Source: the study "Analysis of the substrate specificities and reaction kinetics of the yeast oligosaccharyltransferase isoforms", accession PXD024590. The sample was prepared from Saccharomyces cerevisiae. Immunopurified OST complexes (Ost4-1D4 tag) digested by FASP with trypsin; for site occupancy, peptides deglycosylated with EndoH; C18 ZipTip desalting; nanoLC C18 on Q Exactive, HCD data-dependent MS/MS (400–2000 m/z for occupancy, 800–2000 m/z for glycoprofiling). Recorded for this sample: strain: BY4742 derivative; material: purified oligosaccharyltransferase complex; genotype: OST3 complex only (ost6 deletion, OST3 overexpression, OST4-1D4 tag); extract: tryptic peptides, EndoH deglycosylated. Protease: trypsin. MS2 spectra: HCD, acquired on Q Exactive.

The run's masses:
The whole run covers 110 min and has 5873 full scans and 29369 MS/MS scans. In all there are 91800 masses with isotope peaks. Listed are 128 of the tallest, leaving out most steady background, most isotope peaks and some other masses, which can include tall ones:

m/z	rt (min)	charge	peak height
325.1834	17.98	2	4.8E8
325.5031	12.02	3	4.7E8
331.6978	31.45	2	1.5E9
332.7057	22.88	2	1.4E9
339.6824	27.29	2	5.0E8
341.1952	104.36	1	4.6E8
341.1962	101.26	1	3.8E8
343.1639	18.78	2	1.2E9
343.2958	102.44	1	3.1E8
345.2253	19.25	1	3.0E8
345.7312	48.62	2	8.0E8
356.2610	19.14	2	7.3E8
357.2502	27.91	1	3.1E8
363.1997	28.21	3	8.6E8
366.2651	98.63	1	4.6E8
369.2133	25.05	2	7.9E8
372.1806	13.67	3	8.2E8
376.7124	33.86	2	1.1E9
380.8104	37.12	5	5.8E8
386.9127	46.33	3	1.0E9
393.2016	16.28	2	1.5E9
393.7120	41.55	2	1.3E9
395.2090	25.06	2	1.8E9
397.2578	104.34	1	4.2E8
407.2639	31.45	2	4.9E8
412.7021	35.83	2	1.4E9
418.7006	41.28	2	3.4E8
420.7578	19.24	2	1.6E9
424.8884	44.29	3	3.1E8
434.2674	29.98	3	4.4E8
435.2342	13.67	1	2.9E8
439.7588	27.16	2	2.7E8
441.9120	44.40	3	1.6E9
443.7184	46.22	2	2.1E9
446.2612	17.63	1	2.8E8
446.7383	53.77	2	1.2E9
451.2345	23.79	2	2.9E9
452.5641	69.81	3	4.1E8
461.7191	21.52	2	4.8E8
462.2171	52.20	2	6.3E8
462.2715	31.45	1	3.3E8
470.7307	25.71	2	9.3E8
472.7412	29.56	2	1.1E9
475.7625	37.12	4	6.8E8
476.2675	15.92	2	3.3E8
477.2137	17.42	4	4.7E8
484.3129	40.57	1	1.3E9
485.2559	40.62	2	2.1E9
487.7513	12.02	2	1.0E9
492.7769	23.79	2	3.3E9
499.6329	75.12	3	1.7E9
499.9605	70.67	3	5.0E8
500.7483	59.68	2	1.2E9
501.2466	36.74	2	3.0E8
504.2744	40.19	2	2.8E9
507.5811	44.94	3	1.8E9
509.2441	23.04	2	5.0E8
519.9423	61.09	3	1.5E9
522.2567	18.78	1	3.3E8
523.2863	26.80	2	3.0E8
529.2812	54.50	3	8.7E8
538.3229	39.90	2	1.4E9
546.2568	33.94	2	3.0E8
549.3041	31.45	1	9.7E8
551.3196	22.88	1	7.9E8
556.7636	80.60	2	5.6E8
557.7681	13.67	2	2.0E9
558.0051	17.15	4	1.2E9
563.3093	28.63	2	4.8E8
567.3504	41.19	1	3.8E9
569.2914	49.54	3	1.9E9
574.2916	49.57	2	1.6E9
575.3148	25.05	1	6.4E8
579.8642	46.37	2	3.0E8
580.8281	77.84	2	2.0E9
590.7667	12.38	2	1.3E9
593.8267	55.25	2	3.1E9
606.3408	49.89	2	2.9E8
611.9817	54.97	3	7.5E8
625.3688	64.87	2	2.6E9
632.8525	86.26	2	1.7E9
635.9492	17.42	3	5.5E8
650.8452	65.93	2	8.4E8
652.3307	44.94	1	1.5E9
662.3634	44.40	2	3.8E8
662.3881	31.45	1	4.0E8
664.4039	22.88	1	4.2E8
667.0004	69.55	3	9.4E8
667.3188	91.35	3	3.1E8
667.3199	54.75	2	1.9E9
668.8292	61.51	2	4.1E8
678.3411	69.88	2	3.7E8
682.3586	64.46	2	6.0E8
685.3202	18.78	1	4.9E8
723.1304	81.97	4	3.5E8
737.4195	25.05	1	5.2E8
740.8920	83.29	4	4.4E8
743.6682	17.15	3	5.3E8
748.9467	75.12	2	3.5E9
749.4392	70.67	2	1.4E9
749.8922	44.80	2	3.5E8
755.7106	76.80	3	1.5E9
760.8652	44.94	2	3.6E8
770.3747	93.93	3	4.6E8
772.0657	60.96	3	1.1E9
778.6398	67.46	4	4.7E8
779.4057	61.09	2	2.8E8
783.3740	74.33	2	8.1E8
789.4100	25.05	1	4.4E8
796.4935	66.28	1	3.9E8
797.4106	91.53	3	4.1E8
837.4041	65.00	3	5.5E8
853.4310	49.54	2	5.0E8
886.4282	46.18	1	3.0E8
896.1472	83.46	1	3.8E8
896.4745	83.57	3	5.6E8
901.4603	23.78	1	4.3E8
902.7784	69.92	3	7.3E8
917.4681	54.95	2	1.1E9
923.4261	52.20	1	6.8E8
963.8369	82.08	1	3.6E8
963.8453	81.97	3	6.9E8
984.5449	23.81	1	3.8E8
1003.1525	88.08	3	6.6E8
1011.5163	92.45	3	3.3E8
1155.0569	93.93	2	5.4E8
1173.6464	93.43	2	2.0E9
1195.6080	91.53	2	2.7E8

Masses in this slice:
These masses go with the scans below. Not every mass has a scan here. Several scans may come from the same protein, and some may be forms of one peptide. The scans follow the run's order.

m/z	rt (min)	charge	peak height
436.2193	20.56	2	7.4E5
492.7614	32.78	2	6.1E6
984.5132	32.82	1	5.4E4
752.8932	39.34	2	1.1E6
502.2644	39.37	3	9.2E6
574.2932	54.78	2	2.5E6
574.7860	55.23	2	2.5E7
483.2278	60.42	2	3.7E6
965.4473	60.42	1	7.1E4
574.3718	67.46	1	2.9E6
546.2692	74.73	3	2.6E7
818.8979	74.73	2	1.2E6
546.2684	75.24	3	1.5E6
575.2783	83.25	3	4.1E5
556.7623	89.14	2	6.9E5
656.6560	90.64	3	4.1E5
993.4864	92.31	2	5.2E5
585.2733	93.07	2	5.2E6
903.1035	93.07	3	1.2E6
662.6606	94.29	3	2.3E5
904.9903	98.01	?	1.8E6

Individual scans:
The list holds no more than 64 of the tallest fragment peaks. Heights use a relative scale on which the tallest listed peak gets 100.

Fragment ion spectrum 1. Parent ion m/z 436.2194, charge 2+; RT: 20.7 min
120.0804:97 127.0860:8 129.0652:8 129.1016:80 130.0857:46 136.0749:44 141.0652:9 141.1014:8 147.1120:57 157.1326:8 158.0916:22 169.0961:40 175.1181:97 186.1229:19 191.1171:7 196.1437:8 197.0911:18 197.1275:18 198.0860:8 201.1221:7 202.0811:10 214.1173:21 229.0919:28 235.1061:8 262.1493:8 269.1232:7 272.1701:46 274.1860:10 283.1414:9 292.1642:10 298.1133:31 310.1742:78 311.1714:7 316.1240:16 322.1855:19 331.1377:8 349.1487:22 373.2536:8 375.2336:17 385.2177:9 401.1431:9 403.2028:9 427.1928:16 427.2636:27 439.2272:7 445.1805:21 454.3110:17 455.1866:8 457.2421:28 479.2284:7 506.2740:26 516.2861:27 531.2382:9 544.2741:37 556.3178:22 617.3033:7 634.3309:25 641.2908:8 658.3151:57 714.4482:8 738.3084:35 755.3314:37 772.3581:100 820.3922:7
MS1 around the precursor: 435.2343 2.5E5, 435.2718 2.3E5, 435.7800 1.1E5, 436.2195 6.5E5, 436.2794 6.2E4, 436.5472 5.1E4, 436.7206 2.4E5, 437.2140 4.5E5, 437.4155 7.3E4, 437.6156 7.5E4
Explained peaks: y1 at 147.1120; y2 at 310.1742; y3 at 457.2421; y4 at 544.2741; y5 at 658.3151; y6 at 772.3581; b2 at 214.1173; y1-H2O at 129.1016; y1-NH3 at 130.0857; y2-H2O at 292.1642; y5-NH3 at 641.2908; y6-NH3 at 755.3314; b2-NH3 at 197.0911; a2 at 186.1229; internal NS at 202.0811; internal NN at 229.0919; internal SF at 235.1061; internal NNS-H2O at 298.1133; internal NNS at 316.1240; internal NSF-H2O at 331.1377; internal NSF at 349.1487; immonium F at 120.0804; immonium Y at 136.0749
Top candidate: VNNSFYK
Confidence: 0.99
Source protein: Dolichyl-diphosphooligosaccharide--protein glycosyltransferase subunit STT3 (STT3, P39007)

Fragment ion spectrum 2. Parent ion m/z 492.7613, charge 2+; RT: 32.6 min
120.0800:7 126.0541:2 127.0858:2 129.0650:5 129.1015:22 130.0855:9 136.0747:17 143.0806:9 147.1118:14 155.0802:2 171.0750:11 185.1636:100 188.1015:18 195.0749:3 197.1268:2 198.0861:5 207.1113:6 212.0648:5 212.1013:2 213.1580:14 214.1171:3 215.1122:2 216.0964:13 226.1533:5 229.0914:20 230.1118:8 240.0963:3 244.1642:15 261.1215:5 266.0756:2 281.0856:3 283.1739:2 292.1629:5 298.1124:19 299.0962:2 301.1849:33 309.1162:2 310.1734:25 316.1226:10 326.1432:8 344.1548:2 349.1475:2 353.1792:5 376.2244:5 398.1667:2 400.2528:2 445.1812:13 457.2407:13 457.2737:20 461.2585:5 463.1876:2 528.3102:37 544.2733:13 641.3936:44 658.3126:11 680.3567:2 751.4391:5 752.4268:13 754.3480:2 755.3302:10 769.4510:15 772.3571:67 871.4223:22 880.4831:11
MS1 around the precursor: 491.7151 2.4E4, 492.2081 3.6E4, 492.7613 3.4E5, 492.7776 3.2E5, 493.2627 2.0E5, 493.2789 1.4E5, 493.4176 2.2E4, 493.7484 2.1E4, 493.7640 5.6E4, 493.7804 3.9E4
Against scan 1, this peptide measures about 113.08 Da heavier. Recurring here: that scan's y1, y2, y3, y4, y5 and y6.
Explained peaks: y1 at 147.1118; y2 at 310.1734; y3 at 457.2407; y4 at 544.2733; y5 at 658.3126; y6 at 772.3571; y7 at 871.4223; b2 at 213.1580; y1-H2O at 129.1015; y1-NH3 at 130.0855; y2-H2O at 292.1629; y6-H2O at 754.3480; y6-NH3 at 755.3302; a2 at 185.1636; internal VN at 214.1171; internal NN at 229.0914; internal NNS-H2O at 298.1124; internal NNS at 316.1226; internal NSF at 349.1475; internal SFY at 398.1667; internal NNSF at 463.1876; immonium F at 120.0800; immonium Y at 136.0747
Top candidate: LVNNSFYK
Confidence: 0.99
Source protein: Dolichyl-diphosphooligosaccharide--protein glycosyltransferase subunit STT3 (STT3, P39007)

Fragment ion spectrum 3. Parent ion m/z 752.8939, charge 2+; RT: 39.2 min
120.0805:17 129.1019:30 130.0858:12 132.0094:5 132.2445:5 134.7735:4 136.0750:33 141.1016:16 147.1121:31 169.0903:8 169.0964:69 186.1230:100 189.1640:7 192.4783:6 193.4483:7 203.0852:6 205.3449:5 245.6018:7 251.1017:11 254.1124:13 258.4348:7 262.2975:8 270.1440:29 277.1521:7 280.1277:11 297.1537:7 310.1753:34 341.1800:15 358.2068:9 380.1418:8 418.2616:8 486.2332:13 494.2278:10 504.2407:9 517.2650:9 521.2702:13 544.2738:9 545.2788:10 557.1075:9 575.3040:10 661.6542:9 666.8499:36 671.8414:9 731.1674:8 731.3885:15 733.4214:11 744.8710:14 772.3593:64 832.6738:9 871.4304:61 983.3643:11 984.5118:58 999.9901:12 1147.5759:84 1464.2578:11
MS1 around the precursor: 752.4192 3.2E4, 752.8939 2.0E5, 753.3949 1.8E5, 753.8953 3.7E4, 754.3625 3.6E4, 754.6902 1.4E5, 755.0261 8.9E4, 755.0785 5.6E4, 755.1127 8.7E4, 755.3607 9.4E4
Relative to scan 2, this peptide measures about 520.27 Da heavier. Recurring here: scan 2's y1, y2, y4, y6 and y7. Shifted by that mass: scan 2's b2 to 733.4214 (b6 here).
Explained peaks: y1 at 147.1121; y2 at 310.1753; y4 at 544.2738; y6 at 772.3593; y7 at 871.4304; y8 at 984.5118; y9 at 1147.5759; y10++ at 666.8499; b3 at 358.2068; b4 at 521.2702; b6 at 733.4214; y1-H2O at 129.1019; y1-NH3 at 130.0858; b3-NH3 at 341.1800; b4-NH3 at 504.2407; internal YL at 277.1521; immonium F at 120.0805; immonium Y at 136.0750
Top candidate: ATK[+57.0215]YLVNNSFYK
Confidence: 0.75
Source protein: Dolichyl-diphosphooligosaccharide--protein glycosyltransferase subunit STT3 (STT3, P39007), if the peptide is right

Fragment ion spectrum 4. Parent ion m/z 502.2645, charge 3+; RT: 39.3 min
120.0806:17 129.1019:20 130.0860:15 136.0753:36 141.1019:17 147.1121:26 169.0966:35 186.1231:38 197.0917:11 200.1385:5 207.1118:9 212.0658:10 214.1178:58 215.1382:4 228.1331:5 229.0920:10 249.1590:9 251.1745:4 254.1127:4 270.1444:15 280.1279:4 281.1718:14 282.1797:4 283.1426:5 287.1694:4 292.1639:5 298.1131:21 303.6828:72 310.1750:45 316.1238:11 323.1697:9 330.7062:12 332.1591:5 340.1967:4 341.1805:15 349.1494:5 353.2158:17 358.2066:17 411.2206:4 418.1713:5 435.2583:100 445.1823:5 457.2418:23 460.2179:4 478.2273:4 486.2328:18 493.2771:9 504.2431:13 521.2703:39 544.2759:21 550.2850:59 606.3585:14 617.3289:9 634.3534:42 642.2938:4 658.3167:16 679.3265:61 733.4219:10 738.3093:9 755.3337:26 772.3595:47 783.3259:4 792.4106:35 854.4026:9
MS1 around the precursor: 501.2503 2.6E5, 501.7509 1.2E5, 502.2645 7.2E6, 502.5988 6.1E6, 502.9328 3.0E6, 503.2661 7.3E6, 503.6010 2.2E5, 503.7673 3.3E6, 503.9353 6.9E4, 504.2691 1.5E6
Relative to scan 2, this peptide measures about 520.26 Da heavier. The peaks in common include scan 2's y1, y2, y3, y4, y5 and y6. Shifted by that mass: scan 2's b2 to 733.4219 (b6 here).
Explained peaks: y1 at 147.1121; y2 at 310.1750; y3 at 457.2418; y4 at 544.2759; y5 at 658.3167; y6 at 772.3595; b3 at 358.2066; b4 at 521.2703; b5 at 634.3534; b6 at 733.4219; y1-H2O at 129.1019; y1-NH3 at 130.0860; y2-H2O at 292.1639; y6-NH3 at 755.3337; y7-NH3 at 854.4026; b3-H2O at 340.1967; b3-NH3 at 341.1805; b4-NH3 at 504.2431; b5-NH3 at 617.3289; a4 at 493.2771; a5 at 606.3585; internal NNS-H2O at 298.1131; internal NNS at 316.1238; internal NSF at 349.1494; immonium F at 120.0806; immonium Y at 136.0753
Top candidate: [+57.0215]-ATKYLVNNSFYK
Confidence: 0.60
Alternative assignments: ATK[+57.0215]YLVNNSFYK (0.15)
Positional isomers that this scan does not fully resolve.
Source protein: Dolichyl-diphosphooligosaccharide--protein glycosyltransferase subunit STT3 (STT3, P39007), if the peptide is right

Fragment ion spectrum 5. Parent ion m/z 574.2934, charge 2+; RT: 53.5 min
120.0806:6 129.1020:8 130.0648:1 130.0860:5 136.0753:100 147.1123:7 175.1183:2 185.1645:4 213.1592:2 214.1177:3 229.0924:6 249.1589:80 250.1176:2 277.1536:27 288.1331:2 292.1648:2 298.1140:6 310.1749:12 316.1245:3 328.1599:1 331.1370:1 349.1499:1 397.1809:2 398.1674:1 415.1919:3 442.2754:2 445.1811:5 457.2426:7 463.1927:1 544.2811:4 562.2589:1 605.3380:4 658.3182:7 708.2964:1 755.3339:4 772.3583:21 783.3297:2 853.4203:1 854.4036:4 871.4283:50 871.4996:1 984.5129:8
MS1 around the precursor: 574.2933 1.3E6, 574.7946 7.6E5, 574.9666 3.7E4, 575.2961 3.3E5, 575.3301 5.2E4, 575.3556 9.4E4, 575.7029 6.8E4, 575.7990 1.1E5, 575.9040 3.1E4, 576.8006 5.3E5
Against scan 2, this peptide measures about 163.06 Da heavier. Recurring here: scan 2's y1, y2, y3, y5, y6 and y7.
Explained peaks: y1 at 147.1123; y2 at 310.1749; y3 at 457.2426; y5 at 658.3182; y6 at 772.3583; y7 at 871.4283; y8 at 984.5129; b2 at 277.1536; y1-H2O at 129.1020; y1-NH3 at 130.0860; y2-H2O at 292.1648; y6-NH3 at 755.3339; y7-H2O at 853.4203; y7-NH3 at 854.4036; a2 at 249.1589; internal LV-CO at 185.1645; internal LV at 213.1592; internal VN at 214.1177; internal NN at 229.0924; internal NNS-H2O at 298.1140; internal NNS at 316.1245; internal VNN at 328.1599; internal NSF-H2O at 331.1370; internal NSF at 349.1499; internal SFY at 398.1674; internal VNNS at 415.1919; internal NNSF at 463.1927; immonium F at 120.0806; immonium Y at 136.0753
Top candidate: YLVNNSFYK
Confidence: 0.99
Source protein: Dolichyl-diphosphooligosaccharide--protein glycosyltransferase subunit STT3 (STT3, P39007)

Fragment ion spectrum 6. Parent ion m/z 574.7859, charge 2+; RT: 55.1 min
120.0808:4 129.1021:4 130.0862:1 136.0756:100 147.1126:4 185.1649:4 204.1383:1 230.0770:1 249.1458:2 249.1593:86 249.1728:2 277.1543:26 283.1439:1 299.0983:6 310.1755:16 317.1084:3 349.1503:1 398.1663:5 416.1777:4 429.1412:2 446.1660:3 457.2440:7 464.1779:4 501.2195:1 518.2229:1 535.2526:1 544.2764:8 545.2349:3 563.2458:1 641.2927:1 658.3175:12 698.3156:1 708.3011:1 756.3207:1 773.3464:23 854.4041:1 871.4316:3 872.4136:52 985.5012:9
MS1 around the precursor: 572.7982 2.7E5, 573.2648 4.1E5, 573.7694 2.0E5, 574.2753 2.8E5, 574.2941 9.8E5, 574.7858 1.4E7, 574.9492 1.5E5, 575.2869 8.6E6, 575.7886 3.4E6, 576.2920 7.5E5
Compared with scan 5, the neutral mass is about 0.98 Da heavier. Shared peaks include that scan's b2, y1, y2, y3 and y5. Shifted by that mass: scan 5's y6 to 773.3464, y7 to 872.4136, y8 to 985.5012.
Explained peaks: y1 at 147.1126; y2 at 310.1755; y3 at 457.2440; y4 at 544.2764; y5 at 658.3175; y6 at 773.3464; y7 at 872.4136; y8 at 985.5012; b2 at 277.1543; y1-H2O at 129.1021; y1-NH3 at 130.0862; y5-NH3 at 641.2927; y6-NH3 at 756.3207; y7-H2O at 854.4041; a2 at 249.1593; internal N[+0.9840]N at 230.0770; internal N[+0.9840]NS-H2O at 299.0983; internal N[+0.9840]NS at 317.1084; internal NSF at 349.1503; internal VN[+0.9840]NS at 416.1777; internal N[+0.9840]NSF at 464.1779; immonium F at 120.0808; immonium Y at 136.0756
Top candidate: YLVN[+0.9840]NSFYK
Confidence: 0.98
Source protein: Dolichyl-diphosphooligosaccharide--protein glycosyltransferase subunit STT3 (STT3, P39007)

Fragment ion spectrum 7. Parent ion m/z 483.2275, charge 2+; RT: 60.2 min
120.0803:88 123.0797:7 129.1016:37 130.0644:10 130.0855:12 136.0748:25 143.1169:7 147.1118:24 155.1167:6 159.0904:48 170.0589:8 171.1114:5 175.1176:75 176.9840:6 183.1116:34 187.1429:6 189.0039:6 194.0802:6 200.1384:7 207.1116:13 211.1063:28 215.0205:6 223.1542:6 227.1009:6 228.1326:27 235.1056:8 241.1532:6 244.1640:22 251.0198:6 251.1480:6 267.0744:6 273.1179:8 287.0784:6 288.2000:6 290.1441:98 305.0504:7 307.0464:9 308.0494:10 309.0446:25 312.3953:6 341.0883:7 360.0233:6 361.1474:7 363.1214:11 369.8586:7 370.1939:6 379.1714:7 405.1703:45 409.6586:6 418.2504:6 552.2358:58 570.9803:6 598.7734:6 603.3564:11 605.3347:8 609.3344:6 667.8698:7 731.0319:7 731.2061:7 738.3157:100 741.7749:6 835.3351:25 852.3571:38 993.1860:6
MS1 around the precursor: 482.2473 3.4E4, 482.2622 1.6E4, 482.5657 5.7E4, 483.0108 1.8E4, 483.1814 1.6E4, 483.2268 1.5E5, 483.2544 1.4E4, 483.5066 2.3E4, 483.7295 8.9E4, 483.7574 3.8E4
Explained peaks: y1 at 175.1176; y2 at 290.1441; y3 at 405.1703; y4 at 552.2358; y5 at 738.3157; y6 at 852.3571; b2 at 228.1326; y2-NH3 at 273.1179; y5-NH3++ at 361.1474; y6-NH3 at 835.3351; b2-NH3 at 211.1063; a2 at 200.1384; immonium F at 120.0803; immonium W at 159.0904
Top candidate: LNWFDDR
Confidence: 0.99
Source protein: Dolichyl-diphosphooligosaccharide--protein glycosyltransferase subunit STT3 (STT3, P39007)

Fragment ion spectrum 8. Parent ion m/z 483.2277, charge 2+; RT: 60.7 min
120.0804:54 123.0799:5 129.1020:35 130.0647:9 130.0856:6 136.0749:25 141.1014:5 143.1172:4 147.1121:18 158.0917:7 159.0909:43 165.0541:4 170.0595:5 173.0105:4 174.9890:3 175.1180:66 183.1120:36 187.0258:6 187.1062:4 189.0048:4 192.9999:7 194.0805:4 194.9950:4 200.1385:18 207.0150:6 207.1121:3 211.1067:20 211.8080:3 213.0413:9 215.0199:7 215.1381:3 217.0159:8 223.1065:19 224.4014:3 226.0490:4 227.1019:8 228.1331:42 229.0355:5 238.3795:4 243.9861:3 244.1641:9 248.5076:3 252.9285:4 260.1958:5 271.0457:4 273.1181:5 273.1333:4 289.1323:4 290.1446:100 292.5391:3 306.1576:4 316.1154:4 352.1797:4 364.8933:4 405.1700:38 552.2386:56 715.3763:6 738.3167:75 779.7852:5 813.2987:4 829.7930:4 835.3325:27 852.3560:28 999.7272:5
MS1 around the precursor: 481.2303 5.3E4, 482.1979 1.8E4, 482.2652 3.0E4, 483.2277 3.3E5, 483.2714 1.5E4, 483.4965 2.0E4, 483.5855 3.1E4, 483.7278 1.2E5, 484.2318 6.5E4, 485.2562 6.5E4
Same precursor as scan 7. The peaks in common include scan 7's b2, y1, y2, y3, y4, y5 and y6.
Explained peaks: y1 at 175.1180; y2 at 290.1446; y3 at 405.1700; y4 at 552.2386; y5 at 738.3167; y6 at 852.3560; b2 at 228.1331; y1-NH3 at 158.0917; y2-NH3 at 273.1181; y6-NH3 at 835.3325; b2-NH3 at 211.1067; a2 at 200.1385; immonium F at 120.0804; immonium W at 159.0909
Top candidate: LNWFDDR
Confidence: 0.99
Source protein: Dolichyl-diphosphooligosaccharide--protein glycosyltransferase subunit STT3 (STT3, P39007)

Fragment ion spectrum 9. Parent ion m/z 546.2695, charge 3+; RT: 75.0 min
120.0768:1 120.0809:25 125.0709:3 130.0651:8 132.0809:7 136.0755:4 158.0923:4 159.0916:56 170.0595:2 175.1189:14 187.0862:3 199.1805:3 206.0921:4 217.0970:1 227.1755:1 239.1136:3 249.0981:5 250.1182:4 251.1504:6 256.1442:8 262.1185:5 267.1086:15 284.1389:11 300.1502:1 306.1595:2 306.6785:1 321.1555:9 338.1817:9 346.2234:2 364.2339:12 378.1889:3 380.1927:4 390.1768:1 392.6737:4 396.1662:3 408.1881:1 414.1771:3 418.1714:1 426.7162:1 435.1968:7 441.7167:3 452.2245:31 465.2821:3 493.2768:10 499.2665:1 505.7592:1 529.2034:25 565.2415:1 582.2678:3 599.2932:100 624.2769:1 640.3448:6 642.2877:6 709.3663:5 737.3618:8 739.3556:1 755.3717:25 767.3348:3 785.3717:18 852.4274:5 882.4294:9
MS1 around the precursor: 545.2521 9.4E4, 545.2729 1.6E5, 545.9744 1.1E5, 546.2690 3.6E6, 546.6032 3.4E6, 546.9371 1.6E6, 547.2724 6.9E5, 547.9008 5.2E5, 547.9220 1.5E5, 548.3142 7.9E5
Explained peaks: y1 at 175.1189; y2 at 338.1817; y3 at 452.2245; y4 at 599.2932; y4++ at 300.1502; y5 at 785.3717; y6 at 882.4294; y6++ at 441.7167; b2 at 227.1755; b3 at 364.2339; b4 at 493.2768; b5 at 640.3448; b6 at 755.3717; b6++ at 378.1889; b7 at 852.4274; b7++ at 426.7162; y1-NH3 at 158.0923; y2-NH3 at 321.1555; y3-NH3 at 435.1968; y4-NH3 at 582.2678; b3-H2O at 346.2234; b6-H2O at 737.3618; a2 at 199.1805; a4 at 465.2821; internal HE-CO at 239.1136; internal HE-H2O at 249.0981; internal IH at 251.1504; internal PW-CO at 256.1442; internal FN at 262.1185; internal HE at 267.1086; internal PW at 284.1389; internal IHE at 380.1927; internal HEF-H2O at 396.1662; internal HEF at 414.1771; internal HEFD at 529.2034; immonium F at 120.0809; immonium Y at 136.0755; immonium W at 159.0916
Top candidate: IIHEFDPWFNYR
Confidence: 0.99
Source protein: Dolichyl-diphosphooligosaccharide--protein glycosyltransferase subunit STT3 (STT3, P39007)

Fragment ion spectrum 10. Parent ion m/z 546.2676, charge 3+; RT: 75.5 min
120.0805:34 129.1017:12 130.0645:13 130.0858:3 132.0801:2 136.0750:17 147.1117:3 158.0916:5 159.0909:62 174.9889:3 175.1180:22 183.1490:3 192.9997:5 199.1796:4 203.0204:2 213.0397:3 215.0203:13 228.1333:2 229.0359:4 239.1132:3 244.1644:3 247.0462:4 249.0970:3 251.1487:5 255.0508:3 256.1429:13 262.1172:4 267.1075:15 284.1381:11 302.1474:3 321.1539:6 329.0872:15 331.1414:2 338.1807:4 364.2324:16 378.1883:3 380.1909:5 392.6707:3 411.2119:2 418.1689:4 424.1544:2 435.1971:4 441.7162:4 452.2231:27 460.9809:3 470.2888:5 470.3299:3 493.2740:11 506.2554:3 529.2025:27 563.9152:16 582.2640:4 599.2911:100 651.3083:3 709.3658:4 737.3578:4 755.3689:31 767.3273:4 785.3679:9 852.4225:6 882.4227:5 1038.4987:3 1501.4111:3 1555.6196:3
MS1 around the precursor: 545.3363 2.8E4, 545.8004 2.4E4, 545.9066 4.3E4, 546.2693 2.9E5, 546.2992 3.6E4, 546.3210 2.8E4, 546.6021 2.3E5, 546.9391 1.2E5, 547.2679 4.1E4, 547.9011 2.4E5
Same precursor as scan 9. Recurring here: scan 9's b7, y1, y2, y3, y4, y5, y6 and y6++.
Explained peaks: y1 at 175.1180; y2 at 338.1807; y3 at 452.2231; y4 at 599.2911; y5 at 785.3679; y6 at 882.4227; y6++ at 441.7162; b3 at 364.2324; b4 at 493.2740; b6 at 755.3689; b6++ at 378.1883; b7 at 852.4225; b8 at 1038.4987; y1-NH3 at 158.0916; y2-NH3 at 321.1539; y3-NH3 at 435.1971; y4-NH3 at 582.2640; b6-H2O at 737.3578; a2 at 199.1796; internal HE-CO at 239.1132; internal HE-H2O at 249.0970; internal IH at 251.1487; internal PW-CO at 256.1429; internal FN at 262.1172; internal HE at 267.1075; internal PW at 284.1381; internal IHE at 380.1909; internal HEFD at 529.2025; immonium F at 120.0805; immonium Y at 136.0750; immonium W at 159.0909
Top candidate: IIHEFDPWFNYR
Confidence: 0.99
Source protein: Dolichyl-diphosphooligosaccharide--protein glycosyltransferase subunit STT3 (STT3, P39007)

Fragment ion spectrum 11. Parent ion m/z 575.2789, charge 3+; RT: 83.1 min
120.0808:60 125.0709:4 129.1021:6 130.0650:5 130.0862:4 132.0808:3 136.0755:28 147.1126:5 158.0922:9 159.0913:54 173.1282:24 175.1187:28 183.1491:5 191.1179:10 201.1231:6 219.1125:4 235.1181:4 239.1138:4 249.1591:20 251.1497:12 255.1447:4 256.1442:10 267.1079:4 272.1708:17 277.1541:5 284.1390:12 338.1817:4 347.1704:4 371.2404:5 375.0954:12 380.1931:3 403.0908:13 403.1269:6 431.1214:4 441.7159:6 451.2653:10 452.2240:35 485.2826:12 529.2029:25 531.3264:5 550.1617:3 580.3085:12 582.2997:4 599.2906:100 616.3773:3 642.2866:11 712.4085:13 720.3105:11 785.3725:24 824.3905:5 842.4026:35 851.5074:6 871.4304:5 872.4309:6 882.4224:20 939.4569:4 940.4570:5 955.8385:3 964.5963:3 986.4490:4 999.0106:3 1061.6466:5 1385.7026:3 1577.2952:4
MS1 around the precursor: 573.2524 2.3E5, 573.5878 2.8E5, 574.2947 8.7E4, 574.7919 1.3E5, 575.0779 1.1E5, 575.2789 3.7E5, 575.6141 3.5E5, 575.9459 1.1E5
Relative to scan 9, the neutral mass is about 87.03 Da heavier. Recurring here: scan 9's y1, y2, y3, y4, y5, y6 and y6++. Shifted by that mass: that scan's b3 to 451.2653 (b4 here), b4 to 580.3085 (b5 here), b6 to 842.4026 (b7 here), b7 to 939.4569 (b8 here).
Explained peaks: y1 at 175.1187; y2 at 338.1817; y3 at 452.2240; y4 at 599.2906; y5 at 785.3725; y6 at 882.4224; y6++ at 441.7159; b2 at 201.1231; b4 at 451.2653; b5 at 580.3085; b7 at 842.4026; b8 at 939.4569; y1-NH3 at 158.0922; b7-H2O at 824.3905; a2 at 173.1282; internal HE-CO at 239.1138; internal IH at 251.1497; internal PW-CO at 256.1442; internal HE at 267.1079; internal PW at 284.1390; internal IHE at 380.1931; internal HEFD at 529.2029; immonium F at 120.0808; immonium Y at 136.0755; immonium W at 159.0913; b8 isotope at 940.4570
Top candidate: SIIHEFDPWFNYR
Confidence: 0.99
Source protein: Dolichyl-diphosphooligosaccharide--protein glycosyltransferase subunit STT3 (STT3, P39007)

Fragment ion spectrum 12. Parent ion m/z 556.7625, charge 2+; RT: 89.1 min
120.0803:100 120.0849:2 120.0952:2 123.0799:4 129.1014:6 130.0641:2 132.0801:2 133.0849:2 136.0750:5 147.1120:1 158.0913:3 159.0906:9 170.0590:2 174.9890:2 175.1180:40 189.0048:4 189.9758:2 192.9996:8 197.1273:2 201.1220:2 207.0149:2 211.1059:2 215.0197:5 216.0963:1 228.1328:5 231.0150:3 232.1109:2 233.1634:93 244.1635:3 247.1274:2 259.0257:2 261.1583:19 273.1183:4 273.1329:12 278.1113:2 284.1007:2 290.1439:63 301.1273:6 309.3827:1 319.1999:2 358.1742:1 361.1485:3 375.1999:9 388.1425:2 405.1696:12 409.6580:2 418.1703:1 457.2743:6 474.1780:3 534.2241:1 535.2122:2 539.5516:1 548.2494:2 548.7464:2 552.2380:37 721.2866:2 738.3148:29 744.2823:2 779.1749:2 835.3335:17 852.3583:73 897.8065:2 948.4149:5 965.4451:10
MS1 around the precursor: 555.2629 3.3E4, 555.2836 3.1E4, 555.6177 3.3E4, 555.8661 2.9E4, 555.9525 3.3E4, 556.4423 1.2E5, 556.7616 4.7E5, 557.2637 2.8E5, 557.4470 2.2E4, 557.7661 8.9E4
Compared with scan 8, this peptide measures about 147.07 Da heavier. Shared peaks include that scan's y1, y2, y3, y4, y5 and y6. Moved by the same mass: that scan's b2 to 375.1999 (b3 here).
Explained peaks: y1 at 175.1180; y2 at 290.1439; y3 at 405.1696; y4 at 552.2380; y5 at 738.3148; y6 at 852.3583; y7 at 965.4451; b2 at 261.1583; b3 at 375.1999; y1-NH3 at 158.0913; y2-NH3 at 273.1183; y3-NH3 at 388.1425; y4-H2O at 534.2241; y4-NH3 at 535.2122; y5-NH3 at 721.2866; y5-NH3++ at 361.1485; y6-NH3 at 835.3335; y6-NH3++ at 418.1703; y7-NH3 at 948.4149; b3-NH3 at 358.1742; a2 at 233.1634; p-NH3++ at 548.2494; internal LN at 228.1328; internal NW-CO at 273.1329; internal NW at 301.1273; immonium F at 120.0803; immonium W at 159.0906; p-NH3++ isotope at 548.7464
Top candidate: FLNWFDDR
Confidence: 0.99
Source protein: Dolichyl-diphosphooligosaccharide--protein glycosyltransferase subunit STT3 (STT3, P39007)

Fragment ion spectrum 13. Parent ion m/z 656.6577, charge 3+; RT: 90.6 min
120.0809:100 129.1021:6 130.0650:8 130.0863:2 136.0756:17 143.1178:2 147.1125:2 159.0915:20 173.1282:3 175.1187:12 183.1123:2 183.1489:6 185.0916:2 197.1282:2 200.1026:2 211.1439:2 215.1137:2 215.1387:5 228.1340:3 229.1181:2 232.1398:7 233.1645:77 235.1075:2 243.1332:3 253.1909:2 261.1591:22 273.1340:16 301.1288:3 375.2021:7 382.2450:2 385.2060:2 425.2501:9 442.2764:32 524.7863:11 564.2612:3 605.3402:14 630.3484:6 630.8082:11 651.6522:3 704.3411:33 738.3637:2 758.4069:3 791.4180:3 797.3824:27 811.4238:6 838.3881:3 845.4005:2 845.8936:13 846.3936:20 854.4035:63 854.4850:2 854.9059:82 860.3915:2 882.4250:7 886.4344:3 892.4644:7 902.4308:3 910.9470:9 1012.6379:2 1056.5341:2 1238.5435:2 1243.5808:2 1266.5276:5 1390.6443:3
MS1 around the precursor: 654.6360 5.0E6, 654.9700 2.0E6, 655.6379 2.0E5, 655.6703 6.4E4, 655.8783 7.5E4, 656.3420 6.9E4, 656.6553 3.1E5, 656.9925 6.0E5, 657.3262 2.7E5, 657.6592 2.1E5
Explained peaks: y1 at 175.1187; y2 at 232.1398; y4 at 442.2764; y5 at 605.3402; y6 at 791.4180; y7 at 892.4644; y8++ at 524.7863; y10++ at 630.8082; y11++ at 704.3411; y12++ at 797.3824; y13++ at 854.4035; y14++ at 910.9470; b2 at 261.1591; b3 at 375.2021; y2-NH3 at 215.1137; y4-NH3 at 425.2501; y10-NH3 at 1243.5808; y11-NH3 at 1390.6443; y13-H2O++ at 845.4005; y13-NH3++ at 845.8936; y14-NH3++ at 902.4308; b13-NH3++ at 860.3915; a2 at 233.1645; internal PL-CO at 183.1489; internal PL at 211.1439; internal LN at 228.1340; internal NW-CO at 273.1340; internal NW at 301.1288; immonium F at 120.0809; immonium Y at 136.0756; immonium W at 159.0915; y13-NH3++ isotope at 846.3936; y13++ isotope at 854.9059
Top candidate: FLNWFD[-18.0106]DRTWYPLGR
Confidence: 0.45
Alternative assignments: FLNWFDD[-18.0106]RTWYPLGR (0.45)
Positional isomers that this scan does not fully resolve.
Source protein: Dolichyl-diphosphooligosaccharide--protein glycosyltransferase subunit STT3 (STT3, P39007)

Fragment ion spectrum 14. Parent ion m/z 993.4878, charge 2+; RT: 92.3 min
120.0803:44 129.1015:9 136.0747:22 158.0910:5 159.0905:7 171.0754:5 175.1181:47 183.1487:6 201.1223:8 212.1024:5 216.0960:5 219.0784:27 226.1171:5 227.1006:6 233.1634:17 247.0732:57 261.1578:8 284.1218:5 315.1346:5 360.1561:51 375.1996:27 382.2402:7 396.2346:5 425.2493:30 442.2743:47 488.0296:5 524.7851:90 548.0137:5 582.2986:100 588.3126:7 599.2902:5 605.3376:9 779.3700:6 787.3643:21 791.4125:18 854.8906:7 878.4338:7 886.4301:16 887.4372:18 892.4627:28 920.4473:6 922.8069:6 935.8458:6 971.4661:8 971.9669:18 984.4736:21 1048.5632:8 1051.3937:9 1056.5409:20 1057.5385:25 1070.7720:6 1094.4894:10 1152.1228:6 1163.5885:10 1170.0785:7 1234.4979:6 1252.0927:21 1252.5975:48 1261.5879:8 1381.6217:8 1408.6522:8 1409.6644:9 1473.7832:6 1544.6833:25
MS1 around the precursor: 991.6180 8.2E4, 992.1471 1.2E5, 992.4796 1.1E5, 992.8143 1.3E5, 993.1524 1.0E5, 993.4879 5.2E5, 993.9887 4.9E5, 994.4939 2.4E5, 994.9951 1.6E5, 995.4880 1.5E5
Compared with scan 12, this peptide measures about 873.45 Da heavier. The peaks in common include scan 12's b2, b3 and y1. Shifted by that mass: that scan's y2 to 1163.5885 (y9 here).
Explained peaks: y1 at 175.1181; y4 at 442.2743; y5 at 605.3376; y6 at 791.4125; y7 at 892.4627; y8 at 1048.5632; y8++ at 524.7851; y9 at 1163.5885; y9++ at 582.2986; b2 at 261.1578; b3 at 375.1996; b8 at 1094.4894; b10 at 1381.6217; b11 at 1544.6833; y1-NH3 at 158.0910; y4-NH3 at 425.2493; y5-NH3 at 588.3126; y10-NH3 at 1261.5879; y11-NH3 at 1408.6522; y13-NH3++ at 854.8906; a2 at 233.1634; p-H2O++ at 984.4736; immonium F at 120.0803; immonium Y at 136.0747; immonium W at 159.0905; y11-NH3 isotope at 1409.6644
Top candidate: FLNWFDDRTWYPLGR
Confidence: 0.99
Source protein: Dolichyl-diphosphooligosaccharide--protein glycosyltransferase subunit STT3 (STT3, P39007)

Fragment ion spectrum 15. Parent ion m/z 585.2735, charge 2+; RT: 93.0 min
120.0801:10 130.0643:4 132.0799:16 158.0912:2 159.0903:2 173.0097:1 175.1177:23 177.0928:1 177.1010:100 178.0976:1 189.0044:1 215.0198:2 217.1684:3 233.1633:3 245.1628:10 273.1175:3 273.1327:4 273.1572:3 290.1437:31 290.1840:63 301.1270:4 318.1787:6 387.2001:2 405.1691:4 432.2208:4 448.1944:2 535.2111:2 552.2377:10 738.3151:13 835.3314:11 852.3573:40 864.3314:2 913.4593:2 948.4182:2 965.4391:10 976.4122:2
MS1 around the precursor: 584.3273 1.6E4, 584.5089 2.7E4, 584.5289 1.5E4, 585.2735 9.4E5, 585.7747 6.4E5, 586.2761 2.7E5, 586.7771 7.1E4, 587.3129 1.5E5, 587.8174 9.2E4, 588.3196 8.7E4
Against scan 12, the neutral mass is about 57.02 Da heavier. Shared peaks include that scan's y1, y2, y3, y4, y5, y6 and y7. Moved by the same mass: that scan's b2 to 318.1787, b3 to 432.2208.
Explained peaks: y1 at 175.1177; y2 at 290.1437; y3 at 405.1691; y4 at 552.2377; y5 at 738.3151; y6 at 852.3573; y7 at 965.4391; b2 at 318.1787; b3 at 432.2208; y1-NH3 at 158.0912; y2-NH3 at 273.1175; y4-NH3 at 535.2111; y6-NH3 at 835.3314; y7-NH3 at 948.4182; a1 at 177.1010; a2 at 290.1840; internal NW-CO at 273.1327; internal NW at 301.1270; internal NWF at 448.1944; immonium F at 120.0801; immonium W at 159.0903
Top candidate: [+57.0215]-FLNWFDDR
Confidence: 0.85
Source protein: Dolichyl-diphosphooligosaccharide--protein glycosyltransferase subunit STT3 (STT3, P39007)

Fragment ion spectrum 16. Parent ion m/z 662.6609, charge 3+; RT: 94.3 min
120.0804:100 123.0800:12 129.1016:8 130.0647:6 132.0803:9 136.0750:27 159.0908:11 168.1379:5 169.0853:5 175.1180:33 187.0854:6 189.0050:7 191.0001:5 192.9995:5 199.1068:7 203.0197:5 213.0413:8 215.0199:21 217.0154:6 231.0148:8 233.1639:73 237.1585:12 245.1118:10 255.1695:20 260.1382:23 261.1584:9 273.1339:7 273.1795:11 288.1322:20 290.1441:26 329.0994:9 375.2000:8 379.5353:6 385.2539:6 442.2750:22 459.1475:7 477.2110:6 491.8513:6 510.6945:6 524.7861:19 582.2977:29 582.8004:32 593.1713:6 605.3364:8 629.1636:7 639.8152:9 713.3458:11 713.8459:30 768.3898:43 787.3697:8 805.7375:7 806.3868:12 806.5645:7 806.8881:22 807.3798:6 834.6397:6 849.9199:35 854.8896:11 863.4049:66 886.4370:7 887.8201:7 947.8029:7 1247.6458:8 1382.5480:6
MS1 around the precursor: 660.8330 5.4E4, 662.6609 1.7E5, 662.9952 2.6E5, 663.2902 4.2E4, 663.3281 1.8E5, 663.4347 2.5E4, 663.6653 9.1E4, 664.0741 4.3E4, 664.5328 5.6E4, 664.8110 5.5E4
The same neutral mass as scan 14, in a different charge state, but 2 min later. The peaks in common include that scan's b2, b3, y1, y4, y5, y8++ and y9++.
Explained peaks: y1 at 175.1180; y4 at 442.2750; y5 at 605.3364; y8++ at 524.7861; y9++ at 582.2977; y10++ at 639.8152; y11++ at 713.3458; y12++ at 806.3868; y13++ at 863.4049; b2 at 261.1584; b3 at 375.2000; y13-NH3++ at 854.8896; a2 at 233.1639; internal TW-CO at 260.1382; internal TW at 288.1322; immonium F at 120.0804; immonium Y at 136.0750; immonium W at 159.0908; y9++ isotope at 582.8004; y12++ isotope at 806.8881
Top candidate: FLNWFDDRTWYPLGR
Confidence: 0.99
Source protein: Dolichyl-diphosphooligosaccharide--protein glycosyltransferase subunit STT3 (STT3, P39007)

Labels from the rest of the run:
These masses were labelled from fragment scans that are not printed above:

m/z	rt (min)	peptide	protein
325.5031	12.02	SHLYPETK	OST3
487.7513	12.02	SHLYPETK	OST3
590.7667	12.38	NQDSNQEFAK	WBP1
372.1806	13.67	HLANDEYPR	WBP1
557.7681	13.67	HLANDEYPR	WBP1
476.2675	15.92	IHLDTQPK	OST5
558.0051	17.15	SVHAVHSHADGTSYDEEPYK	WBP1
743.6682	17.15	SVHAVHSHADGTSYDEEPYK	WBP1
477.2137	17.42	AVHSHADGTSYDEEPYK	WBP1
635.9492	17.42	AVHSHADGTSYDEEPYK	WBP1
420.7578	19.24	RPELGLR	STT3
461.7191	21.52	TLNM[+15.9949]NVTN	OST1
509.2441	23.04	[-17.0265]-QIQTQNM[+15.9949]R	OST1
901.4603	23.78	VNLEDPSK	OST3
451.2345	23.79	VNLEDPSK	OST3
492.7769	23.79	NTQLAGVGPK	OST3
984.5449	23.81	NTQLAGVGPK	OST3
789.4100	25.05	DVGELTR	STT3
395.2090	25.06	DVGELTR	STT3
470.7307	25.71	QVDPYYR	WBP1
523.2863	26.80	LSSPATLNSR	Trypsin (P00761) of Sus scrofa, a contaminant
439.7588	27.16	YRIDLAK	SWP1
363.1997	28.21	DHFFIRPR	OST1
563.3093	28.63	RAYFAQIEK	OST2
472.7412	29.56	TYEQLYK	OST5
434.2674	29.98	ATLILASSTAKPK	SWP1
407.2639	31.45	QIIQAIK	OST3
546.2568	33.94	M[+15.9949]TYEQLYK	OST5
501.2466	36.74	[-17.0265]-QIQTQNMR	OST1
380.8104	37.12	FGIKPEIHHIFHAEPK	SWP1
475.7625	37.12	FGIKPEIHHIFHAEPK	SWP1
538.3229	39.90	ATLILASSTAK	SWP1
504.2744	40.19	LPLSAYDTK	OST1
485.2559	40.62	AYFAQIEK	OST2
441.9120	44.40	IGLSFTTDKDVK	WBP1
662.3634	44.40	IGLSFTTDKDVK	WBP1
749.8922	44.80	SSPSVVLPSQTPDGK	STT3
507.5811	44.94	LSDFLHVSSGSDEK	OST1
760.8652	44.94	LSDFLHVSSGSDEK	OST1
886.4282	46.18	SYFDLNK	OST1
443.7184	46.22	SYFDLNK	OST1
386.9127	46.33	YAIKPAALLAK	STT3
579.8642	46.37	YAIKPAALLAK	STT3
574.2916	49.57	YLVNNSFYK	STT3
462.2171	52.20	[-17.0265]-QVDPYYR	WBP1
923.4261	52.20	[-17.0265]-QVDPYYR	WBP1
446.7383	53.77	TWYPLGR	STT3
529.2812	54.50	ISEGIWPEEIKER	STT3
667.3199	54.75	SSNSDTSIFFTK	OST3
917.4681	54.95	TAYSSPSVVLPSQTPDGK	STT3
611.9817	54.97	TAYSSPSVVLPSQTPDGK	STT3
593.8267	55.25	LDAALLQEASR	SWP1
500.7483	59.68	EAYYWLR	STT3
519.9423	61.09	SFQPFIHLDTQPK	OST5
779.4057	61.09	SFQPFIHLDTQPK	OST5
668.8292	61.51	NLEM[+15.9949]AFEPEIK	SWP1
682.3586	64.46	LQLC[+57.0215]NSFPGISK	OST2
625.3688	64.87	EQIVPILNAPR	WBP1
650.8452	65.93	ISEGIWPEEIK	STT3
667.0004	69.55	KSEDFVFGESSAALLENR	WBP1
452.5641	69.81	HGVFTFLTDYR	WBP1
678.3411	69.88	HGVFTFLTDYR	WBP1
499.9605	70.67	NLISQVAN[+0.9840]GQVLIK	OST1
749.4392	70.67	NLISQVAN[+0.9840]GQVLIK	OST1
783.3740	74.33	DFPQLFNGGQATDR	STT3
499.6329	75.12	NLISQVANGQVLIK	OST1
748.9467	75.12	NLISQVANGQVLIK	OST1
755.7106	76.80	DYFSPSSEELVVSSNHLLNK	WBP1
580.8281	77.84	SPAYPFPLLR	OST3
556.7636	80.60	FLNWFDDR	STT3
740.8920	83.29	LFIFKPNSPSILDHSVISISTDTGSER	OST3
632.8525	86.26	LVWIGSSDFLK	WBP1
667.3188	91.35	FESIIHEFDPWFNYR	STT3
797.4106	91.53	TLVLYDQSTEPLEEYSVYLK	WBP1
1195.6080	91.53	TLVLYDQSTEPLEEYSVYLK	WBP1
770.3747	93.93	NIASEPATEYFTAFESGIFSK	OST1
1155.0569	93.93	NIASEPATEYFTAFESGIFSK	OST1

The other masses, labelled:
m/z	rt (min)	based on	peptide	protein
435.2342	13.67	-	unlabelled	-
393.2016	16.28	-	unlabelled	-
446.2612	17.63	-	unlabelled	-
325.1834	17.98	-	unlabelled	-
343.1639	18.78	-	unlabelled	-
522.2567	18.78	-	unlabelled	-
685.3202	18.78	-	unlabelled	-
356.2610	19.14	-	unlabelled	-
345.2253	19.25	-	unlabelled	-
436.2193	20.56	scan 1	VNNSFYK	STT3
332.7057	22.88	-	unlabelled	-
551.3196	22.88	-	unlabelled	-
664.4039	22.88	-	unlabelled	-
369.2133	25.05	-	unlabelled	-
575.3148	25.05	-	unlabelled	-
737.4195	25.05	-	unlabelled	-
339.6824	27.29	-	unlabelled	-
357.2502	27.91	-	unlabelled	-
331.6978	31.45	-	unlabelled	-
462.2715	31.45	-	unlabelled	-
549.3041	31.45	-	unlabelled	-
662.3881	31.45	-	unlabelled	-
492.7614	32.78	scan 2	LVNNSFYK	STT3
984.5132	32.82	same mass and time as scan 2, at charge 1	LVNNSFYK	STT3
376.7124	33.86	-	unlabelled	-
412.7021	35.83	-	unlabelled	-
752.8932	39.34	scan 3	ATK[+57.0215]YLVNNSFYK (uncertain)	STT3, if the peptide is right
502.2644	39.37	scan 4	[+57.0215]-ATKYLVNNSFYK (uncertain)	STT3, if the peptide is right
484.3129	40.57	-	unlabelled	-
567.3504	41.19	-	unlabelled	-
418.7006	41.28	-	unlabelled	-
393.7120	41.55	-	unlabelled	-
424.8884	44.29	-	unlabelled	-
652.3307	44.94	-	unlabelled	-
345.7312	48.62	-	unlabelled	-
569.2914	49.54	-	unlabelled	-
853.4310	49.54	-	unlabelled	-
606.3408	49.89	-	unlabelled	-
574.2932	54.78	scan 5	YLVNNSFYK	STT3
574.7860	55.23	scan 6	YLVN[+0.9840]NSFYK	STT3
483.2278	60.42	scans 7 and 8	LNWFDDR	STT3
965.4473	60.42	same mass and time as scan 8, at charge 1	LNWFDDR	STT3
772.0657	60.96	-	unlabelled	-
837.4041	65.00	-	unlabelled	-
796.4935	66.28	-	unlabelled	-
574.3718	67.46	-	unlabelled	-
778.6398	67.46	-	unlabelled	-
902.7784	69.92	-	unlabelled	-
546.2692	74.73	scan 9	IIHEFDPWFNYR	STT3
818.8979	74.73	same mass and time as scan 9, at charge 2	IIHEFDPWFNYR	STT3
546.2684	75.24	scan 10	IIHEFDPWFNYR	STT3
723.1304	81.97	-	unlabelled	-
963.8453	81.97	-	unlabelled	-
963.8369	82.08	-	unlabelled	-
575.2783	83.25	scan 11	SIIHEFDPWFNYR	STT3
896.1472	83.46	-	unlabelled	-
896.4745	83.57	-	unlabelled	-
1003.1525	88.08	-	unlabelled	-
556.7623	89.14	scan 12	FLNWFDDR	STT3
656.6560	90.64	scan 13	FLNWFD[-18.0106]DRTWYPLGR (site uncertain)	STT3
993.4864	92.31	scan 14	FLNWFDDRTWYPLGR	STT3
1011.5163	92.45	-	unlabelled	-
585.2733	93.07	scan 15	[+57.0215]-FLNWFDDR	STT3
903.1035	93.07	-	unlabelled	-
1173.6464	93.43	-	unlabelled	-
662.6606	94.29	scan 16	FLNWFDDRTWYPLGR	STT3
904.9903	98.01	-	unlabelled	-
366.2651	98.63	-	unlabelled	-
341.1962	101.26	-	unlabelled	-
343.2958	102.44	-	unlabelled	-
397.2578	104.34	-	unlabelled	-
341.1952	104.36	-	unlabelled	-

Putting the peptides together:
- Scans 1, 2, 5, 6, 7, 8, 9, 10, 11, 12, 13, 14, 15 and 16: 8 peptides of Dolichyl-diphosphooligosaccharide--protein glycosyltransferase subunit STT3 (STT3, P39007). These scans cover residues 41-53 and 57-80 of its 718 residues. Scans 3 and 4 may belong here too.